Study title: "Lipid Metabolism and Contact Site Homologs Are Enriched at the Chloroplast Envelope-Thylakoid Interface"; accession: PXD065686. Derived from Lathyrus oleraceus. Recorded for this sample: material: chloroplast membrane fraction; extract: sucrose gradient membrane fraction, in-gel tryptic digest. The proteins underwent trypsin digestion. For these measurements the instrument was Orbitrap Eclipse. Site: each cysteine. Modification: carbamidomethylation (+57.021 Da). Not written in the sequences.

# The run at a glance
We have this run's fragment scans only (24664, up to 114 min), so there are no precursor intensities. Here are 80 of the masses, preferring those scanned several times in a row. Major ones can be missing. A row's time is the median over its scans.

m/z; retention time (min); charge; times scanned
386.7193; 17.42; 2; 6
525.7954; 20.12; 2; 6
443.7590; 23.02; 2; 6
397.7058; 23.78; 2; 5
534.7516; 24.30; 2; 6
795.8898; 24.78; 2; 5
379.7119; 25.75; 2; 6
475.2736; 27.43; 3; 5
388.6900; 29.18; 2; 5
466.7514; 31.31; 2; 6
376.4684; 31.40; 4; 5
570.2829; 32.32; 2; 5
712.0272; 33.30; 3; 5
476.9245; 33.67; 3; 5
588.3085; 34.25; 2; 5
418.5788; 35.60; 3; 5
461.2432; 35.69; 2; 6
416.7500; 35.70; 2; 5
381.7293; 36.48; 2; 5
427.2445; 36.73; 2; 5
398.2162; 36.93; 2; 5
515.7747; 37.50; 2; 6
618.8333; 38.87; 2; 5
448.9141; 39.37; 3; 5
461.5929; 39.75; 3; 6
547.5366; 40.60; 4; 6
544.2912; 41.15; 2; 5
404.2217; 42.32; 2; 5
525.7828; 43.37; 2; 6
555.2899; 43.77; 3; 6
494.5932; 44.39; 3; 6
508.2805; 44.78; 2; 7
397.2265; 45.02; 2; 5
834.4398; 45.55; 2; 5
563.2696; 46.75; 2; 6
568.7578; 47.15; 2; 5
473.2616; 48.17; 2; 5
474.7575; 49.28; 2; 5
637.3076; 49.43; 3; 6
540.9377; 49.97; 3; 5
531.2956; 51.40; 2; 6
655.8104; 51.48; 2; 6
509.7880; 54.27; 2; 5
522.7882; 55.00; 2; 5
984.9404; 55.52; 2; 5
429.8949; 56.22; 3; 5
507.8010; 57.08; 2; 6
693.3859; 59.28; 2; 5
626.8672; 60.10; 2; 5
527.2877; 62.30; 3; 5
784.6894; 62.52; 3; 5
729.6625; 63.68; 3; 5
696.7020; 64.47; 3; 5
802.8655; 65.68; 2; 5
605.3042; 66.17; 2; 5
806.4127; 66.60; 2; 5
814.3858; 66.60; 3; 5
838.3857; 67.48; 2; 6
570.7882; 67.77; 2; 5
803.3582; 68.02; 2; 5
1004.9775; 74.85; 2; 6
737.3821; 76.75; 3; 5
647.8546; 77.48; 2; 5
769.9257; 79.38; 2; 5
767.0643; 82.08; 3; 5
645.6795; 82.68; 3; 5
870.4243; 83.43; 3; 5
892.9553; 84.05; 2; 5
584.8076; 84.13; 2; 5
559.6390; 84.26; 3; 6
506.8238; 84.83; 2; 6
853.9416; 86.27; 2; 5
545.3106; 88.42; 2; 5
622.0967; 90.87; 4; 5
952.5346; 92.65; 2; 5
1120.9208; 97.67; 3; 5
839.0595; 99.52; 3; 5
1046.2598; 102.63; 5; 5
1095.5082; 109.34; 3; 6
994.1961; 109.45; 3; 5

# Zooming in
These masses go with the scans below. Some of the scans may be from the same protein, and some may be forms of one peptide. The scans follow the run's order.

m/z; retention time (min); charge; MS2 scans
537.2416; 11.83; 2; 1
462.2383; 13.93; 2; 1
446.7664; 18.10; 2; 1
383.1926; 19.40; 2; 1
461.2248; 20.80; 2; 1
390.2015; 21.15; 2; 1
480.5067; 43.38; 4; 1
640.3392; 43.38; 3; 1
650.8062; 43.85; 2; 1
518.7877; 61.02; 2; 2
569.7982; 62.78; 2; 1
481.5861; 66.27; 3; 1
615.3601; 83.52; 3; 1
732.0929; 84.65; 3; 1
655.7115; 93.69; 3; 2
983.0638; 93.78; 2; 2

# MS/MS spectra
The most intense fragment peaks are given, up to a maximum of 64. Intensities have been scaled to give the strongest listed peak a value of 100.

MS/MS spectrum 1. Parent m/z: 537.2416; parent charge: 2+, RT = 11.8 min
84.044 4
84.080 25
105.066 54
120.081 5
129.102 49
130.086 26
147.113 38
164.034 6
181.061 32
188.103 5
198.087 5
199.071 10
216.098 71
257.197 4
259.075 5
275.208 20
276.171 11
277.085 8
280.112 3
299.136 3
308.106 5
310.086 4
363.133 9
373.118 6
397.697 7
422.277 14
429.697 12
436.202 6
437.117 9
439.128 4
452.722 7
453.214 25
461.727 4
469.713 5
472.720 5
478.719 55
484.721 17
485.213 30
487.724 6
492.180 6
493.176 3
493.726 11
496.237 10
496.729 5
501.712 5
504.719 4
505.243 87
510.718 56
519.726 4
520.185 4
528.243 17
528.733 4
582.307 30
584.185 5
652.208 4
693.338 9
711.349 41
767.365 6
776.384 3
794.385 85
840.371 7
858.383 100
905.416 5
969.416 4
First choice: SQM[Oxidation]ECFKK (0.99)
From: 1-acyl-sn-glycerol-3-phosphate acyltransferase (KIW84_010589, A0A9D5BDU8)
Interpreted peaks:
84.044 4 Imm-E-H2O
84.080 25 Imm-K-NH3
105.066 54 none
120.081 5 Imm-F
129.102 49 y1-H2O
130.086 26 y1-NH3
147.113 38 y1
164.034 6 none
181.061 32 none
188.103 5 a2
198.087 5 b2-H2O
199.071 10 b2-NH3
216.098 71 b2
257.197 4 y2-H2O
259.075 5 internal-M[Oxidation]E-H2O
275.208 20 y2
276.171 11 internal-FK
277.085 8 internal-M[Oxidation]E
280.112 3 internal-CF-CO
299.136 3 b3-CH4SO
308.106 5 internal-CF
310.086 4 none
363.133 9 b3
373.118 6 none
397.697 7 y6-CH4SO++
422.277 14 y3
429.697 12 y6++
436.202 6 internal-CFK
437.117 9 internal-M[Oxidation]EC
439.128 4 none
452.722 7 none
453.214 25 none
461.727 4 y7-CH4SO++
469.713 5 none
472.720 5 none
478.719 55 none
484.721 17 y7-H2O++
485.213 30 y7-NH3++
487.724 6 none
492.180 6 b4
493.176 3 none
493.726 11 y7++
496.237 10 none
496.729 5 none
501.712 5 none
504.719 4 none
505.243 87 precursor-CH4SO++
510.718 56 none
519.726 4 none
520.185 4 none
528.243 17 none
528.733 4 precursor-NH3++
582.307 30 y4
584.185 5 internal-M[Oxidation]ECF
652.208 4 b5
693.338 9 y5-H2O
711.349 41 y5
767.365 6 none
776.384 3 none
794.385 85 y6-CH4SO
840.371 7 y6-H2O
858.383 100 y6
905.416 5 none
969.416 4 y7-NH3

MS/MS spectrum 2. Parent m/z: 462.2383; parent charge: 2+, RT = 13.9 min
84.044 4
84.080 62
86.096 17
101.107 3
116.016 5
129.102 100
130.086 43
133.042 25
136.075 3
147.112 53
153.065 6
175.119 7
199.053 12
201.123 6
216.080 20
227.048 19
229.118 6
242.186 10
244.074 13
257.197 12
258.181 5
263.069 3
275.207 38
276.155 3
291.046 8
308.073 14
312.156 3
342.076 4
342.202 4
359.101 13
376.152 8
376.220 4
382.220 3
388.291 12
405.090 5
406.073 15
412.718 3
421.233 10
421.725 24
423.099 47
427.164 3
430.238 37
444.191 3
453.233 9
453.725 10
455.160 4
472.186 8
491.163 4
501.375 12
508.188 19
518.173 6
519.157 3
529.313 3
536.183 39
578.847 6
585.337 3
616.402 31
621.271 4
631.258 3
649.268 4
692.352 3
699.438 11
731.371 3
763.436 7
First choice: CM[Oxidation]DLIKK (0.99)
From: 1-acyl-sn-glycerol-3-phosphate acyltransferase (KIW84_010589, A0A9D5BDU8)
Interpreted peaks:
84.044 4 none
84.080 62 Imm-K-NH3
86.096 17 Imm-L/I
101.107 3 Imm-K
116.016 5 none
129.102 100 y1-H2O
130.086 43 y1-NH3
133.042 25 a1
136.075 3 none
147.112 53 y1
153.065 6 none
175.119 7 none
199.053 12 none
201.123 6 internal-DL-CO
216.080 20 none
227.048 19 none
229.118 6 internal-DL
242.186 10 internal-IK
244.074 13 b2-CH4SO
257.197 12 y2-H2O
258.181 5 y2-NH3
263.069 3 internal-M[Oxidation]D
275.207 38 y2
276.155 3 none
291.046 8 none
308.073 14 b2
312.156 3 none
342.076 4 none
342.202 4 internal-DLI
359.101 13 b3-CH4SO
376.152 8 internal-M[Oxidation]DL
376.220 4 none
382.220 3 y6++
388.291 12 y3
405.090 5 b3-H2O
406.073 15 none
412.718 3 none
421.233 10 none
421.725 24 none
423.099 47 b3
427.164 3 none
430.238 37 precursor-CH4SO++
444.191 3 none
453.233 9 precursor-H2O++
453.725 10 precursor-NH3++
455.160 4 none
472.186 8 b4-CH4SO
491.163 4 none
501.375 12 y4
508.188 19 a4
518.173 6 b4-H2O
519.157 3 none
529.313 3 none
536.183 39 b4
578.847 6 none
585.337 3 none
616.402 31 y5
621.271 4 a5
631.258 3 b5-H2O
649.268 4 b5
692.352 3 none
699.438 11 y6-CH4SO
731.371 3 none
763.436 7 y6

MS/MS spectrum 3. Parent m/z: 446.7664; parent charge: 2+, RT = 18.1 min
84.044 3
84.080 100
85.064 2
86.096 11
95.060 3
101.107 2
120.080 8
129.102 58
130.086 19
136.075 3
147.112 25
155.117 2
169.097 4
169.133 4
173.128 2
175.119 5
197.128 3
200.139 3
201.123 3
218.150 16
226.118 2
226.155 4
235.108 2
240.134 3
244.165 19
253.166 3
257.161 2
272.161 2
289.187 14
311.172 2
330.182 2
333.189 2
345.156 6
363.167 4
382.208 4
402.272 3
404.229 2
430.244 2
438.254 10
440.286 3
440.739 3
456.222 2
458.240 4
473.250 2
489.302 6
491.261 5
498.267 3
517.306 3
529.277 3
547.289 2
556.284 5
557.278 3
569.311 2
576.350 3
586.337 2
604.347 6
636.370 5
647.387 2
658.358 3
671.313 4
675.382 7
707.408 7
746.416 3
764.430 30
First choice: KGAFSIAAK (0.99)
From: 1-acyl-sn-glycerol-3-phosphate acyltransferase (KIW84_010589, A0A9D5BDU8)
Interpreted peaks:
84.044 3 none
84.080 100 Imm-K-NH3
85.064 2 none
86.096 11 Imm-L/I
95.060 3 none
101.107 2 a1
120.080 8 Imm-F
129.102 58 y1-H2O
130.086 19 y1-NH3
136.075 3 none
147.112 25 y1
155.117 2 none
169.097 4 b2-NH3
169.133 4 none
173.128 2 none
175.119 5 none
197.128 3 none
200.139 3 y2-H2O
201.123 3 y2-NH3
218.150 16 y2
226.118 2 none
226.155 4 none
235.108 2 internal-FS
240.134 3 b3-NH3
244.165 19 none
253.166 3 none
257.161 2 b3
272.161 2 y3-NH3
289.187 14 y3
311.172 2 none
330.182 2 none
333.189 2 none
345.156 6 none
363.167 4 internal-GAFS
382.208 4 none
402.272 3 y4
404.229 2 b4
430.244 2 none
438.254 10 precursor-NH3++
440.286 3 none
440.739 3 none
456.222 2 none
458.240 4 none
473.250 2 b5-H2O
489.302 6 y5
491.261 5 b5
498.267 3 none
517.306 3 none
529.277 3 none
547.289 2 none
556.284 5 none
557.278 3 none
569.311 2 none
576.350 3 a6
586.337 2 b6-H2O
604.347 6 b6
636.370 5 y6
647.387 2 a7
658.358 3 b7-NH3
671.313 4 none
675.382 7 b7
707.408 7 y7
746.416 3 b8
764.430 30 y8

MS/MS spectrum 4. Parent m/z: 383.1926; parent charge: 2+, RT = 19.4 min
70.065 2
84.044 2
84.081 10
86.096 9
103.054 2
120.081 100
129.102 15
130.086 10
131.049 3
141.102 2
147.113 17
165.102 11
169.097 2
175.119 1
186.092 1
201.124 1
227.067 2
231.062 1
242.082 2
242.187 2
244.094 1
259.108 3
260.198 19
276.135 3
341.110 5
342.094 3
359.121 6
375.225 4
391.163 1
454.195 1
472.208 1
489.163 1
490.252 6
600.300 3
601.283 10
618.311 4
First choice: GADFDIK (0.95)
From: CAF-1 p60 homolog (KIW84_071275, A0A9D4ZSY4)
Interpreted peaks:
70.065 2 none
84.044 2 none
84.081 10 Imm-K-NH3
86.096 9 Imm-L/I
103.054 2 none
120.081 100 Imm-F
129.102 15 y1-H2O
130.086 10 y1-NH3
131.049 3 none
141.102 2 none
147.113 17 y1
165.102 11 none
169.097 2 none
175.119 1 none
186.092 1 none
201.124 1 none
227.067 2 none
231.062 1 none
242.082 2 none
242.187 2 y2-H2O
244.094 1 b3
259.108 3 none
260.198 19 y2
276.135 3 none
341.110 5 none
342.094 3 none
359.121 6 none
375.225 4 y3
391.163 1 b4
454.195 1 none
472.208 1 none
489.163 1 none
490.252 6 none
600.300 3 none
601.283 10 none
618.311 4 none

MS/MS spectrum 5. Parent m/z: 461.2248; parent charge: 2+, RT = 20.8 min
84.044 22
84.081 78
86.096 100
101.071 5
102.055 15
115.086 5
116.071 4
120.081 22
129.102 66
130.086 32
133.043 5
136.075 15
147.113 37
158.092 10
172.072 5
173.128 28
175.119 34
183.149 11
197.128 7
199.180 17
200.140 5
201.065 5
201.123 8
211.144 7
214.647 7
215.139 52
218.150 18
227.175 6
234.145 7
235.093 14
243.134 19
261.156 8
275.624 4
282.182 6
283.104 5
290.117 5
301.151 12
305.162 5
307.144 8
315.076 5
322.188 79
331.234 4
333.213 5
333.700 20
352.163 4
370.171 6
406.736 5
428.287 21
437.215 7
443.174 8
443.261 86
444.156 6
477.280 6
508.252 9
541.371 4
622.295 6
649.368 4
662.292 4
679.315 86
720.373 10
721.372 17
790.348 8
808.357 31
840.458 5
First choice: LEGNADFR (0.99)
From: Uncharacterized protein (KIW84_025244, A0A9D4YJY7)
Interpreted peaks:
84.044 22 Imm-E-H2O
84.081 78 none
86.096 100 Imm-L/I
101.071 5 none
102.055 15 Imm-E
115.086 5 none
116.071 4 none
120.081 22 Imm-F
129.102 66 none
130.086 32 none
133.043 5 none
136.075 15 none
147.113 37 none
158.092 10 y1-NH3
172.072 5 internal-GN
173.128 28 none
175.119 34 y1
183.149 11 none
197.128 7 none
199.180 17 none
200.140 5 none
201.065 5 none
201.123 8 none
211.144 7 none
214.647 7 none
215.139 52 a2
218.150 18 none
227.175 6 none
234.145 7 none
235.093 14 none
243.134 19 b2
261.156 8 none
275.624 4 none
282.182 6 none
283.104 5 none
290.117 5 none
301.151 12 none
305.162 5 y2-NH3
307.144 8 none
315.076 5 none
322.188 79 y2
331.234 4 none
333.213 5 none
333.700 20 none
352.163 4 none
370.171 6 none
406.736 5 none
428.287 21 none
437.215 7 y3
443.174 8 none
443.261 86 none
444.156 6 none
477.280 6 none
508.252 9 y4
541.371 4 none
622.295 6 y5
649.368 4 none
662.292 4 y6-NH3
679.315 86 y6
720.373 10 none
721.372 17 none
790.348 8 y7-H2O
808.357 31 y7
840.458 5 none

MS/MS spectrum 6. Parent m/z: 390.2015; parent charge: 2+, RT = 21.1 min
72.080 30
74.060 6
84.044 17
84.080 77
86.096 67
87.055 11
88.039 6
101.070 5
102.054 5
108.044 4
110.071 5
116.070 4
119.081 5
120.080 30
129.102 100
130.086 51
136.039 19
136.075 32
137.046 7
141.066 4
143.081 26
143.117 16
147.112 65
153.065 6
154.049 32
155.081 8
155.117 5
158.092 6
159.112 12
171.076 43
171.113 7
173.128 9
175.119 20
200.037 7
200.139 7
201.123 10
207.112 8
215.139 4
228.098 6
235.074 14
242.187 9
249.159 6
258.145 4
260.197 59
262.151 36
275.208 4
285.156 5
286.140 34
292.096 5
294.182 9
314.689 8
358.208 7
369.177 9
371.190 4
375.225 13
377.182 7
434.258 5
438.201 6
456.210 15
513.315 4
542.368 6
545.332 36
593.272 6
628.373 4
First choice: SM[Oxidation]GILDK (0.80); or SM[Oxidation]GIDLK (0.15)
From: Uncharacterized protein (KIW84_013277, A0A9D5BJZ5), if the peptide is right
Interpreted peaks (first sequence):
72.080 30 none
74.060 6 none
84.044 17 none
84.080 77 Imm-K-NH3
86.096 67 Imm-L/I
87.055 11 none
88.039 6 Imm-D
101.070 5 none
102.054 5 none
108.044 4 none
110.071 5 none
116.070 4 none
119.081 5 none
120.080 30 none
129.102 100 y1-H2O
130.086 51 y1-NH3
136.039 19 none
136.075 32 none
137.046 7 none
141.066 4 none
143.081 26 none
143.117 16 none
147.112 65 y1
153.065 6 none
154.049 32 none
155.081 8 none
155.117 5 none
158.092 6 none
159.112 12 none
171.076 43 b2-CH4SO
171.113 7 none
173.128 9 none
175.119 20 none
200.037 7 none
200.139 7 none
201.123 10 none
207.112 8 none
215.139 4 none
228.098 6 b3-CH4SO
235.074 14 b2
242.187 9 none
249.159 6 none
258.145 4 none
260.197 59 none
262.151 36 none
275.208 4 none
285.156 5 none
286.140 34 none
292.096 5 b3
294.182 9 none
314.689 8 none
358.208 7 none
369.177 9 none
371.190 4 none
375.225 13 y3
377.182 7 none
434.258 5 none
438.201 6 none
456.210 15 none
513.315 4 none
542.368 6 none
545.332 36 y5
593.272 6 none
628.373 4 none

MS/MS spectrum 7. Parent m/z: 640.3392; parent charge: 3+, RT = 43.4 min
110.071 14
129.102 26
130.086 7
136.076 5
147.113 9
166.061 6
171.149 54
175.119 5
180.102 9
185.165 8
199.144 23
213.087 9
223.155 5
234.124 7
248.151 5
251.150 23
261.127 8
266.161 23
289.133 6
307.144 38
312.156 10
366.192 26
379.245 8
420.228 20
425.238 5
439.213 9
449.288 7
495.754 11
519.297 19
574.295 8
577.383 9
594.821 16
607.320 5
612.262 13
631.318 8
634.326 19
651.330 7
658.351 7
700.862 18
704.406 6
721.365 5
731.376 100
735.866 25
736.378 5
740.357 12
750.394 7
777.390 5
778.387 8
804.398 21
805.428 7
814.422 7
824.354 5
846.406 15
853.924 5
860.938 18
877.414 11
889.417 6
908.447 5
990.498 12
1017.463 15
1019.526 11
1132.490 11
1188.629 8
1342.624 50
First choice: VVIHKPIDGNDPDVLCK (0.99)
From: 1-acyl-sn-glycerol-3-phosphate acyltransferase (KIW84_010589, A0A9D5BDU8)
Interpreted peaks:
110.071 14 Imm-H
129.102 26 y1-H2O
130.086 7 y1-NH3
136.076 5 none
147.113 9 y1
166.061 6 none
171.149 54 a2
175.119 5 none
180.102 9 none
185.165 8 none
199.144 23 b2
213.087 9 internal-DP
223.155 5 internal-IH-CO
234.124 7 none
248.151 5 none
251.150 23 internal-IH
261.127 8 none
266.161 23 internal-HK
289.133 6 y2-H2O
307.144 38 y2
312.156 10 internal-PDV
366.192 26 y6++
379.245 8 internal-IHK
420.228 20 y3
425.238 5 internal-PDVL
439.213 9 none
449.288 7 b4
495.754 11 none
519.297 19 y4
574.295 8 y15+++
577.383 9 b5
594.821 16 b11++
607.320 5 y16+++
612.262 13 internal-PIDGND
631.318 8 none
634.326 19 y5
651.330 7 none
658.351 7 none
700.862 18 b13++
704.406 6 none
721.365 5 none
731.376 100 y6
735.866 25 y13++
736.378 5 none
740.357 12 none
750.394 7 b14++
777.390 5 none
778.387 8 none
804.398 21 y14++
805.428 7 none
814.422 7 none
824.354 5 none
846.406 15 y7
853.924 5 none
860.938 18 y15++
877.414 11 none
889.417 6 none
908.447 5 none
990.498 12 none
1017.463 15 y9
1019.526 11 none
1132.490 11 y10
1188.629 8 b11
1342.624 50 y12

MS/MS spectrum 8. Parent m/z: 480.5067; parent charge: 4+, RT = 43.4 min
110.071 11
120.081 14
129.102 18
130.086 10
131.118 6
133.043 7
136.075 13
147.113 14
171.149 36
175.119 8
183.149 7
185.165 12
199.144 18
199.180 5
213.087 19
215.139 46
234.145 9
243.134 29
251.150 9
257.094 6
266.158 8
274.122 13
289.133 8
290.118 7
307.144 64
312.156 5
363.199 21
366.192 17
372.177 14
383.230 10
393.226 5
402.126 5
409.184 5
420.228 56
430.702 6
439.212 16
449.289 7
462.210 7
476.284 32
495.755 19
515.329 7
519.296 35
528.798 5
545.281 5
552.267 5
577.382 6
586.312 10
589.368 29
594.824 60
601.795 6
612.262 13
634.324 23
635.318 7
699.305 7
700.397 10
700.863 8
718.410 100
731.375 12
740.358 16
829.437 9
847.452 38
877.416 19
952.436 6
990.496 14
Same neutral mass as scan 7, in a different charge state and at about the same time. Recurring here: that scan's b13++, y1, y2, y3, y4, y5, y6 and y6++.
First choice: VVIHKPIDGNDPDVLCK (0.99)
From: 1-acyl-sn-glycerol-3-phosphate acyltransferase (KIW84_010589, A0A9D5BDU8)
Interpreted peaks:
110.071 11 Imm-H
120.081 14 none
129.102 18 y1-H2O
130.086 10 y1-NH3
131.118 6 none
133.043 7 Imm-C(cam)
136.075 13 none
147.113 14 y1
171.149 36 a2
175.119 8 none
183.149 7 none
185.165 12 none
199.144 18 b2
199.180 5 none
213.087 19 none
215.139 46 none
234.145 9 none
243.134 29 none
251.150 9 none
257.094 6 none
266.158 8 none
274.122 13 none
289.133 8 y2-H2O
290.118 7 y2-NH3
307.144 64 y2
312.156 5 internal-PDV
363.199 21 none
366.192 17 y6++
372.177 14 none
383.230 10 none
393.226 5 none
402.126 5 internal-DGND
409.184 5 none
420.228 56 y3
430.702 6 none
439.212 16 none
449.289 7 b4
462.210 7 none
476.284 32 none
495.755 19 none
515.329 7 none
519.296 35 y4
528.798 5 b10-NH3++
545.281 5 none
552.267 5 none
577.382 6 b5
586.312 10 b11-NH3++
589.368 29 none
594.824 60 b11++
601.795 6 none
612.262 13 internal-PIDGND
634.324 23 y5
635.318 7 none
699.305 7 none
700.397 10 none
700.863 8 b13++
718.410 100 none
731.375 12 y6
740.358 16 none
829.437 9 none
847.452 38 none
877.416 19 none
952.436 6 none
990.496 14 none
Probably co-isolated: LEELLSTR/2 at m/z 480.77, with 175.119 y1 | 243.134 b2 | 363.199 y3 | 372.177 b3 | 476.284 y4 | 589.368 y5 | 718.410 y6 | 847.452 y7

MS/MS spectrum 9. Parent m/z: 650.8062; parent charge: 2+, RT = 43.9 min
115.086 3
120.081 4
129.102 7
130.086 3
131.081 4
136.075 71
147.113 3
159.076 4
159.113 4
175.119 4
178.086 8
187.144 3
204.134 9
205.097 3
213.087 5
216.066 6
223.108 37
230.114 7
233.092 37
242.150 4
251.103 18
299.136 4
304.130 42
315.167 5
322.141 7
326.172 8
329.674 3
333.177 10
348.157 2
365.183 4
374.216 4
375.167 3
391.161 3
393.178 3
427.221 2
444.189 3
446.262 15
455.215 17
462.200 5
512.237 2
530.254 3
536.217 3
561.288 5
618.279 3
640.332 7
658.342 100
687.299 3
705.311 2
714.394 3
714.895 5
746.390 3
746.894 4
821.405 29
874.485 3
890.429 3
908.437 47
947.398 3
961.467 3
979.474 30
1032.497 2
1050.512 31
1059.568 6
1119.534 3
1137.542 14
First choice: YSAASYPDLEGK (0.99)
From: ACT domain-containing protein (KIW84_071645, A0A9D4ZTD7)
Interpreted peaks:
115.086 3 none
120.081 4 none
129.102 7 y1-H2O
130.086 3 y1-NH3
131.081 4 internal-SA-CO
136.075 71 Imm-Y
147.113 3 y1
159.076 4 internal-SA
159.113 4 none
175.119 4 none
178.086 8 none
187.144 3 none
204.134 9 y2
205.097 3 none
213.087 5 internal-PD
216.066 6 none
223.108 37 a2
230.114 7 internal-SAA
233.092 37 b2-H2O
242.150 4 none
251.103 18 b2
299.136 4 none
304.130 42 b3-H2O
315.167 5 y3-H2O
322.141 7 b3
326.172 8 internal-PDL
329.674 3 y6++
333.177 10 y3
348.157 2 internal-SYP
365.183 4 a4
374.216 4 none
375.167 3 b4-H2O
391.161 3 none
393.178 3 b4
427.221 2 none
444.189 3 none
446.262 15 y4
455.215 17 internal-PDLE
462.200 5 b5-H2O
512.237 2 internal-PDLEG
530.254 3 none
536.217 3 none
561.288 5 y5
618.279 3 none
640.332 7 y6-H2O
658.342 100 y6
687.299 3 none
705.311 2 none
714.394 3 none
714.895 5 none
746.390 3 none
746.894 4 none
821.405 29 y7
874.485 3 none
890.429 3 y8-H2O
908.437 47 y8
947.398 3 none
961.467 3 y9-H2O
979.474 30 y9
1032.497 2 y10-H2O
1050.512 31 y10
1059.568 6 none
1119.534 3 y11-H2O
1137.542 14 y11

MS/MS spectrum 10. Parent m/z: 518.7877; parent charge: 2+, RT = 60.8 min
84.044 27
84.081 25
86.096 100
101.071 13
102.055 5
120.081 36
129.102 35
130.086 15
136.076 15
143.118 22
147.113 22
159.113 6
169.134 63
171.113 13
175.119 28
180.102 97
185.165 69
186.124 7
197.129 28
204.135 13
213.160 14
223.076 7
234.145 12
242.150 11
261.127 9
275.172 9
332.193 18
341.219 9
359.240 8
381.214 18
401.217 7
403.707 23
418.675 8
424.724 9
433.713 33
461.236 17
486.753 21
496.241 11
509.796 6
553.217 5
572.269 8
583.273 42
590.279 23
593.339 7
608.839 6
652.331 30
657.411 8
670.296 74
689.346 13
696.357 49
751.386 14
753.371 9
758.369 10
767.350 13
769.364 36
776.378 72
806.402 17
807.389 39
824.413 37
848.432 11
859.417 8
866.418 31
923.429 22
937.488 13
First choice: VLQLSDFSK (0.99)
From: a variant or close relative of Uncharacterized protein (KIW84_033593, A0A9D4XYY3)
Interpreted peaks:
84.044 27 Imm-Q-NH3
84.081 25 Imm-K-NH3
86.096 100 Imm-L/I
101.071 13 Imm-Q
102.055 5 none
120.081 36 Imm-F
129.102 35 y1-H2O
130.086 15 y1-NH3
136.076 15 none
143.118 22 none
147.113 22 y1
159.113 6 none
169.134 63 none
171.113 13 none
175.119 28 none
180.102 97 none
185.165 69 a2
186.124 7 none
197.129 28 none
204.135 13 none
213.160 14 b2
223.076 7 none
234.145 12 y2
242.150 11 none
261.127 9 none
275.172 9 none
332.193 18 none
341.219 9 b3
359.240 8 none
381.214 18 y3
401.217 7 none
403.707 23 y7-H2O++
418.675 8 none
424.724 9 none
433.713 33 none
461.236 17 none
486.753 21 none
496.241 11 y4
509.796 6 none
553.217 5 none
572.269 8 none
583.273 42 y5
590.279 23 none
593.339 7 none
608.839 6 none
652.331 30 none
657.411 8 none
670.296 74 none
689.346 13 none
696.357 49 y6
751.386 14 none
753.371 9 none
758.369 10 none
767.350 13 none
769.364 36 none
776.378 72 none
806.402 17 y7-H2O
807.389 39 y7-NH3
824.413 37 y7
848.432 11 none
859.417 8 none
866.418 31 none
923.429 22 none
937.488 13 none

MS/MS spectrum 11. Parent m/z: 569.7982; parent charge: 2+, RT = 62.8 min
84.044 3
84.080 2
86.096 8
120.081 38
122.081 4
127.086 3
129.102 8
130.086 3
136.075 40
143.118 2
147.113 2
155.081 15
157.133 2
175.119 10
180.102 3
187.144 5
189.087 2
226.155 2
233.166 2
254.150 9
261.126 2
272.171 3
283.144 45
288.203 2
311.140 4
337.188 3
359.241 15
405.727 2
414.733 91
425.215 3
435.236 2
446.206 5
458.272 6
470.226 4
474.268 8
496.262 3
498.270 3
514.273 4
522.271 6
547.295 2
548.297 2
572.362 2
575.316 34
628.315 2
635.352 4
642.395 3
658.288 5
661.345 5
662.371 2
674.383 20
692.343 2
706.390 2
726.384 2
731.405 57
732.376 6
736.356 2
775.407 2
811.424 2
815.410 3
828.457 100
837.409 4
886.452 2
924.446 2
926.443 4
First choice: FYPGVTDALR (0.99)
From: Uncharacterized protein (KIW84_033593, A0A9D4XYY3)
Interpreted peaks:
84.044 3 none
84.080 2 none
86.096 8 Imm-L/I
120.081 38 Imm-F
122.081 4 none
127.086 3 internal-PG-CO
129.102 8 none
130.086 3 none
136.075 40 Imm-Y
143.118 2 none
147.113 2 none
155.081 15 internal-PG
157.133 2 none
175.119 10 y1
180.102 3 none
187.144 5 none
189.087 2 none
226.155 2 none
233.166 2 none
254.150 9 internal-PGV
261.126 2 internal-YP
272.171 3 none
283.144 45 a2
288.203 2 y2
311.140 4 b2
337.188 3 none
359.241 15 y3
405.727 2 y8-H2O++
414.733 91 y8++
425.215 3 none
435.236 2 none
446.206 5 none
458.272 6 none
470.226 4 internal-PGVTD
474.268 8 y4
496.262 3 y9++
498.270 3 none
514.273 4 none
522.271 6 none
547.295 2 none
548.297 2 none
572.362 2 none
575.316 34 y5
628.315 2 none
635.352 4 none
642.395 3 none
658.288 5 none
661.345 5 none
662.371 2 none
674.383 20 y6
692.343 2 none
706.390 2 none
726.384 2 none
731.405 57 y7
732.376 6 none
736.356 2 none
775.407 2 none
811.424 2 y8-NH3
815.410 3 none
828.457 100 y8
837.409 4 none
886.452 2 none
924.446 2 none
926.443 4 none
Probably co-isolated: VSHTPLSDYAISIM[Oxidation]R/3 at m/z 569.29, with 425.215 b4 | 435.236 y3 | 522.271 b5 | 635.352 b6 | 706.390 y6 | 837.409 b8

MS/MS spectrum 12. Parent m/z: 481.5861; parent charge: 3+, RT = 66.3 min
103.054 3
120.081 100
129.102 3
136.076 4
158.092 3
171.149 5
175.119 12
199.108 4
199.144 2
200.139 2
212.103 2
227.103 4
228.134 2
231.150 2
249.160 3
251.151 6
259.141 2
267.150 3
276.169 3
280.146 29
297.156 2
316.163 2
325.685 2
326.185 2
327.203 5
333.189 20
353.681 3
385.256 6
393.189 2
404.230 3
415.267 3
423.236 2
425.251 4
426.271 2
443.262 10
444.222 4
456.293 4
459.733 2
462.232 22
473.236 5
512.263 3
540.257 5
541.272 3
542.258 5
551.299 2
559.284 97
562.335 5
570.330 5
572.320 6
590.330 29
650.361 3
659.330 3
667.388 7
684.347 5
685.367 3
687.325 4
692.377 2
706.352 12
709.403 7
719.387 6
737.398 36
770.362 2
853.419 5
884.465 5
First choice: KGASVFFFPEGTR (0.99)
From: 1-acyl-sn-glycerol-3-phosphate acyltransferase (KIW84_010589, A0A9D5BDU8)
Interpreted peaks:
103.054 3 none
120.081 100 b3-H2O++
129.102 3 none
136.076 4 none
158.092 3 y1-NH3
171.149 5 none
175.119 12 y1
199.108 4 internal-PE-CO
199.144 2 none
200.139 2 none
212.103 2 none
227.103 4 internal-PE
228.134 2 none
231.150 2 none
249.160 3 none
251.151 6 none
259.141 2 y2-NH3
267.150 3 none
276.169 3 y2
280.146 29 y5++
297.156 2 none
316.163 2 y3-NH3
325.685 2 none
326.185 2 b4-H2O
327.203 5 none
333.189 20 y3
353.681 3 y6++
385.256 6 none
393.189 2 none
404.230 3 none
415.267 3 a5
423.236 2 none
425.251 4 b5-H2O
426.271 2 none
443.262 10 b5
444.222 4 y4-H2O
456.293 4 none
459.733 2 none
462.232 22 y4
473.236 5 none
512.263 3 none
540.257 5 none
541.272 3 y5-H2O
542.258 5 y5-NH3
551.299 2 none
559.284 97 y5
562.335 5 a6
570.330 5 none
572.320 6 b6-H2O
590.330 29 b6
650.361 3 none
659.330 3 none
667.388 7 none
684.347 5 none
685.367 3 none
687.325 4 none
692.377 2 none
706.352 12 y6
709.403 7 a7
719.387 6 b7-H2O
737.398 36 b7
770.362 2 none
853.419 5 y7
884.465 5 b8
Probably co-isolated: VVQVFSDPNAPLR/3 at m/z 481.26, with 199.144 b2 | 327.203 b3 | 385.256 y3 | 426.271 b4 | 456.293 y4 | 667.388 y6

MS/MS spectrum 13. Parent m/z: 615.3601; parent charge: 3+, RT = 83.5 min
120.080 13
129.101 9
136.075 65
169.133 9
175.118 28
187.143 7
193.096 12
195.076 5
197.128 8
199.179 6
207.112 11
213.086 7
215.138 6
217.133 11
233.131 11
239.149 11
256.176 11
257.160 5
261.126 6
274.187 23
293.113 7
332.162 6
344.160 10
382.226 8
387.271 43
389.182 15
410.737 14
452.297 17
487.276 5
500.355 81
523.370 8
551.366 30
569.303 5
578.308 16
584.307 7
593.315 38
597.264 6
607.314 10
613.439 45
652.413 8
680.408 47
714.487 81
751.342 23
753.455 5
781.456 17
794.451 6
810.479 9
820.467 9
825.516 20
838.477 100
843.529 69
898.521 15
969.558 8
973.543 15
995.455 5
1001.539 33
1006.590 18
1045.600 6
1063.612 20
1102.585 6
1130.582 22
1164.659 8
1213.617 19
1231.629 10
First choice: VRPVVETGYETLLLVR (0.99)
From: Uncharacterized protein (KIW84_033593, A0A9D4XYY3)
Interpreted peaks:
120.080 13 b2-NH3++
129.101 9 none
136.075 65 Imm-Y
169.133 9 internal-PV-CO
175.118 28 y1
187.143 7 internal-TL-CO
193.096 12 none
195.076 5 none
197.128 8 internal-PV
199.179 6 none
207.112 11 none
213.086 7 none
215.138 6 internal-TL
217.133 11 none
233.131 11 none
239.149 11 b2-NH3
256.176 11 b2
257.160 5 y2-NH3
261.126 6 none
274.187 23 y2
293.113 7 internal-YE
332.162 6 none
344.160 10 none
382.226 8 b7-H2O++
387.271 43 y3
389.182 15 none
410.737 14 b8-H2O++
452.297 17 b4
487.276 5 none
500.355 81 y4
523.370 8 a5
551.366 30 b5
569.303 5 none
578.308 16 none
584.307 7 none
593.315 38 none
597.264 6 none
607.314 10 b11-H2O++
613.439 45 y5
652.413 8 a6
680.408 47 b6
714.487 81 y6
751.342 23 none
753.455 5 none
781.456 17 b7
794.451 6 none
810.479 9 a8
820.467 9 b8-H2O
825.516 20 y7-H2O
838.477 100 b8
843.529 69 y7
898.521 15 none
969.558 8 none
973.543 15 a9
995.455 5 none
1001.539 33 b9
1006.590 18 y8
1045.600 6 y9-H2O
1063.612 20 y9
1102.585 6 a10
1130.582 22 b10
1164.659 8 y10
1213.617 19 b11-H2O
1231.629 10 b11

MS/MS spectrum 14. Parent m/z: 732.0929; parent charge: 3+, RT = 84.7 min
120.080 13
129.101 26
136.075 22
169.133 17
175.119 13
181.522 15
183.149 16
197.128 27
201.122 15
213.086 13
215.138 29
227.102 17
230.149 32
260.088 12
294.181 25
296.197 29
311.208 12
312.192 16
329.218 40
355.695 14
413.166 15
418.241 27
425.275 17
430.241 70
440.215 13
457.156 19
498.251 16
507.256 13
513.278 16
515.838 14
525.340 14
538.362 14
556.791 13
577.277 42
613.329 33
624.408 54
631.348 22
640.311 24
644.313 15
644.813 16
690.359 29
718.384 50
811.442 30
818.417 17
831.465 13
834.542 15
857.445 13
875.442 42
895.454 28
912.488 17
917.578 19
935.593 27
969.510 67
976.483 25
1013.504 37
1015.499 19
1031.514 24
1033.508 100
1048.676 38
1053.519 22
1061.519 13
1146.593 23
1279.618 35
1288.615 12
First choice: TKVPVVPITLIGTGQIM[Oxidation]PTGR (0.99)
From: 1-acyl-sn-glycerol-3-phosphate acyltransferase (KIW84_010589, A0A9D5BDU8)
Interpreted peaks:
120.080 13 none
129.101 26 none
136.075 22 none
169.133 17 internal-VP-CO
175.119 13 y1
181.522 15 none
183.149 16 none
197.128 27 internal-VP
201.122 15 none
213.086 13 none
215.138 29 internal-IT
227.102 17 none
230.149 32 b2
260.088 12 none
294.181 25 none
296.197 29 internal-VPV
311.208 12 b3-H2O
312.192 16 b3-NH3
329.218 40 b3
355.695 14 none
413.166 15 none
418.241 27 none
425.275 17 internal-PITL
430.241 70 y4
440.215 13 none
457.156 19 none
498.251 16 none
507.256 13 none
513.278 16 y5-CH4SO
515.838 14 b10-H2O++
525.340 14 b5
538.362 14 internal-PITLI
556.791 13 none
577.277 42 y5
613.329 33 none
624.408 54 b6
631.348 22 none
640.311 24 none
644.313 15 none
644.813 16 none
690.359 29 y6
718.384 50 none
811.442 30 y8-CH4SO
818.417 17 y7
831.465 13 none
834.542 15 b8
857.445 13 none
875.442 42 y8
895.454 28 none
912.488 17 y9-CH4SO
917.578 19 b9-H2O
935.593 27 b9
969.510 67 y10-CH4SO
976.483 25 y9
1013.504 37 none
1015.499 19 y10-H2O
1031.514 24 none
1033.508 100 y10
1048.676 38 b10
1053.519 22 none
1061.519 13 none
1146.593 23 y11
1279.618 35 none
1288.615 12 none

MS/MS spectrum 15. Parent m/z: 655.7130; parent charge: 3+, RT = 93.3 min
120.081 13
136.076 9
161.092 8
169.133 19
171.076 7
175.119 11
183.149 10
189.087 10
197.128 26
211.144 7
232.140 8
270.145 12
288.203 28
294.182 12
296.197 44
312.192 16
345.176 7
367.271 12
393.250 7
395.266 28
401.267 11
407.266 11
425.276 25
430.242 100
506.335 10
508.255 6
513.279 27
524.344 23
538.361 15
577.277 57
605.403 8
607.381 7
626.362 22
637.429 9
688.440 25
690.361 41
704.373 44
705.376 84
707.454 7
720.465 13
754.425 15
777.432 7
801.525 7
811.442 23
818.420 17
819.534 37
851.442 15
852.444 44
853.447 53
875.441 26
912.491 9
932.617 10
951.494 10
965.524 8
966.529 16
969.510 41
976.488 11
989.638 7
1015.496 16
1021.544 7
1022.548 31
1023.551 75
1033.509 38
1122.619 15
Compared with scan 14, this peptide measures about 229.14 Da lighter. Recurring here: scan 14's y1, y4, y5, y6, y7, y8, y9 and y10. Shifted by that mass: that scan's b5 to 296.197 (b3 here), b6 to 395.266 (b4 here), b8 to 605.403 (b6 here), b10 to 819.534 (b8 here).
First choice: VPVVPITLIGTGQIM[Oxidation]PTGR (0.99)
From: 1-acyl-sn-glycerol-3-phosphate acyltransferase (KIW84_010589, A0A9D5BDU8)
Interpreted peaks:
120.081 13 none
136.076 9 none
161.092 8 none
169.133 19 a2
171.076 7 none
175.119 11 y1
183.149 10 none
189.087 10 none
197.128 26 b2
211.144 7 none
232.140 8 y2
270.145 12 none
288.203 28 none
294.182 12 internal-PIT-H2O
296.197 44 b3
312.192 16 internal-PIT
345.176 7 none
367.271 12 a4
393.250 7 internal-PVVP
395.266 28 b4
401.267 11 none
407.266 11 none
425.276 25 internal-PITL
430.242 100 y4
506.335 10 internal-PVVPI
508.255 6 y10-H2O++
513.279 27 y5-CH4SO
524.344 23 none
538.361 15 internal-PITLI
577.277 57 y5
605.403 8 b6
607.381 7 internal-PVVPIT
626.362 22 y6-CH4SO
637.429 9 none
688.440 25 b7-H2O
690.361 41 y6
704.373 44 none
705.376 84 none
707.454 7 none
720.465 13 none
754.425 15 y7-CH4SO
777.432 7 none
801.525 7 b8-H2O
811.442 23 y8-CH4SO
818.420 17 y7
819.534 37 b8
851.442 15 none
852.444 44 none
853.447 53 none
875.441 26 y8
912.491 9 y9-CH4SO
932.617 10 b9
951.494 10 none
965.524 8 none
966.529 16 none
969.510 41 y10-CH4SO
976.488 11 y9
989.638 7 b10
1015.496 16 y10-H2O
1021.544 7 none
1022.548 31 none
1023.551 75 none
1033.509 38 y10
1122.619 15 none
Probably co-isolated: TSVGLFPGFDLR/2 at m/z 654.85, with 189.087 b2 | 288.203 y2 | 345.176 b4 | 704.373 y6 | 851.442 y7 | 1021.544 y9

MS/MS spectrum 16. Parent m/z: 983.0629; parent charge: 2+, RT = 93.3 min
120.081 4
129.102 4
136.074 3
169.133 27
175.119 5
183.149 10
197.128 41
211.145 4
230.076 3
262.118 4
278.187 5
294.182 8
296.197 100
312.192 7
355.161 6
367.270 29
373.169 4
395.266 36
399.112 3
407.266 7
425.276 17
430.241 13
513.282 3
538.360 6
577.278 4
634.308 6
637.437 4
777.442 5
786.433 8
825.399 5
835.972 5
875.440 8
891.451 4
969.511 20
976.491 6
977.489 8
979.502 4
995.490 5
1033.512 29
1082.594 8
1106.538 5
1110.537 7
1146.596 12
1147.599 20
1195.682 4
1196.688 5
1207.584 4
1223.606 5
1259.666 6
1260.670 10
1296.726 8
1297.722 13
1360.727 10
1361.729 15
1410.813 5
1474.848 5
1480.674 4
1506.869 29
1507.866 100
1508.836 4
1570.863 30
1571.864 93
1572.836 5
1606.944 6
Same neutral mass as scan 15, in a different charge state and at about the same time. Shared peaks include scan 15's b3, b4, y1, y4, y5, y8, y9 and y10.
First choice: VPVVPITLIGTGQIM[Oxidation]PTGR (0.99)
From: 1-acyl-sn-glycerol-3-phosphate acyltransferase (KIW84_010589, A0A9D5BDU8)
Interpreted peaks:
120.081 4 none
129.102 4 none
136.074 3 none
169.133 27 a2
175.119 5 y1
183.149 10 none
197.128 41 b2
211.145 4 none
230.076 3 none
262.118 4 none
278.187 5 b3-H2O
294.182 8 internal-PIT-H2O
296.197 100 b3
312.192 7 internal-PIT
355.161 6 none
367.270 29 a4
373.169 4 none
395.266 36 b4
399.112 3 none
407.266 7 none
425.276 17 internal-PITL
430.241 13 y4
513.282 3 y5-CH4SO
538.360 6 internal-PITLI
577.278 4 y5
634.308 6 none
637.437 4 none
777.442 5 none
786.433 8 none
825.399 5 none
835.972 5 none
875.440 8 y8
891.451 4 none
969.511 20 y10-CH4SO
976.491 6 y9
977.489 8 none
979.502 4 none
995.490 5 none
1033.512 29 y10
1082.594 8 y11-CH4SO
1106.538 5 none
1110.537 7 none
1146.596 12 y11
1147.599 20 none
1195.682 4 y12-CH4SO
1196.688 5 y12-CH4SO 13C
1207.584 4 none
1223.606 5 none
1259.666 6 none
1260.670 10 none
1296.726 8 y13-CH4SO
1297.722 13 none
1360.727 10 y13
1361.729 15 y13 13C
1410.813 5 none
1474.848 5 none
1480.674 4 none
1506.869 29 y15-CH4SO
1507.866 100 none
1508.836 4 none
1570.863 30 y15
1571.864 93 none
1572.836 5 none
1606.944 6 none

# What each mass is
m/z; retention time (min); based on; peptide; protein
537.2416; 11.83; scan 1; SQM[Oxidation]ECFKK; 1-acyl-sn-glycerol-3-phosphate acyltransferase (A0A9D5BDU8)
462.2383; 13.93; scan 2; CM[Oxidation]DLIKK; 1-acyl-sn-glycerol-3-phosphate acyltransferase (A0A9D5BDU8)
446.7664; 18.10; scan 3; KGAFSIAAK; 1-acyl-sn-glycerol-3-phosphate acyltransferase (A0A9D5BDU8)
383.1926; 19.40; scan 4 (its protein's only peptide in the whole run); GADFDIK; CAF-1 p60 homolog (A0A9D4ZSY4) (rests on one peptide)
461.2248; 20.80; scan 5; LEGNADFR; Uncharacterized protein (A0A9D4YJY7)
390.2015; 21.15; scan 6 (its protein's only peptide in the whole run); SM[Oxidation]GILDK (uncertain); Uncharacterized protein (A0A9D5BJZ5), if the peptide is right (rests on one peptide)
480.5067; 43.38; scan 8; VVIHKPIDGNDPDVLCK; 1-acyl-sn-glycerol-3-phosphate acyltransferase (A0A9D5BDU8)
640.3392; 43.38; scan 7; VVIHKPIDGNDPDVLCK; 1-acyl-sn-glycerol-3-phosphate acyltransferase (A0A9D5BDU8)
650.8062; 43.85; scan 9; YSAASYPDLEGK; ACT domain-containing protein (A0A9D4ZTD7)
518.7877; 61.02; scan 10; VLQLSDFSK; a variant or close relative of Uncharacterized protein (A0A9D4XYY3)
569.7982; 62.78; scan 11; FYPGVTDALR; Uncharacterized protein (A0A9D4XYY3)
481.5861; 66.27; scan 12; KGASVFFFPEGTR; 1-acyl-sn-glycerol-3-phosphate acyltransferase (A0A9D5BDU8)
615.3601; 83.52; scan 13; VRPVVETGYETLLLVR; Uncharacterized protein (A0A9D4XYY3)
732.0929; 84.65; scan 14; TKVPVVPITLIGTGQIM[Oxidation]PTGR; 1-acyl-sn-glycerol-3-phosphate acyltransferase (A0A9D5BDU8)
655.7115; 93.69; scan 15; VPVVPITLIGTGQIM[Oxidation]PTGR; 1-acyl-sn-glycerol-3-phosphate acyltransferase (A0A9D5BDU8)
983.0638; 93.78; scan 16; VPVVPITLIGTGQIM[Oxidation]PTGR; 1-acyl-sn-glycerol-3-phosphate acyltransferase (A0A9D5BDU8)

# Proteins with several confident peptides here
- Scans 1, 2, 3, 7, 8, 12, 14, 15 and 16: 7 peptides of 1-acyl-sn-glycerol-3-phosphate acyltransferase (KIW84_010589, A0A9D5BDU8). These scans cover residues 211-237, 248-277 and 288-304 of its 317 residues.
- Scans 10, 11 and 13: 3 peptides of Uncharacterized protein (KIW84_033593, A0A9D4XYY3) or of its close relatives.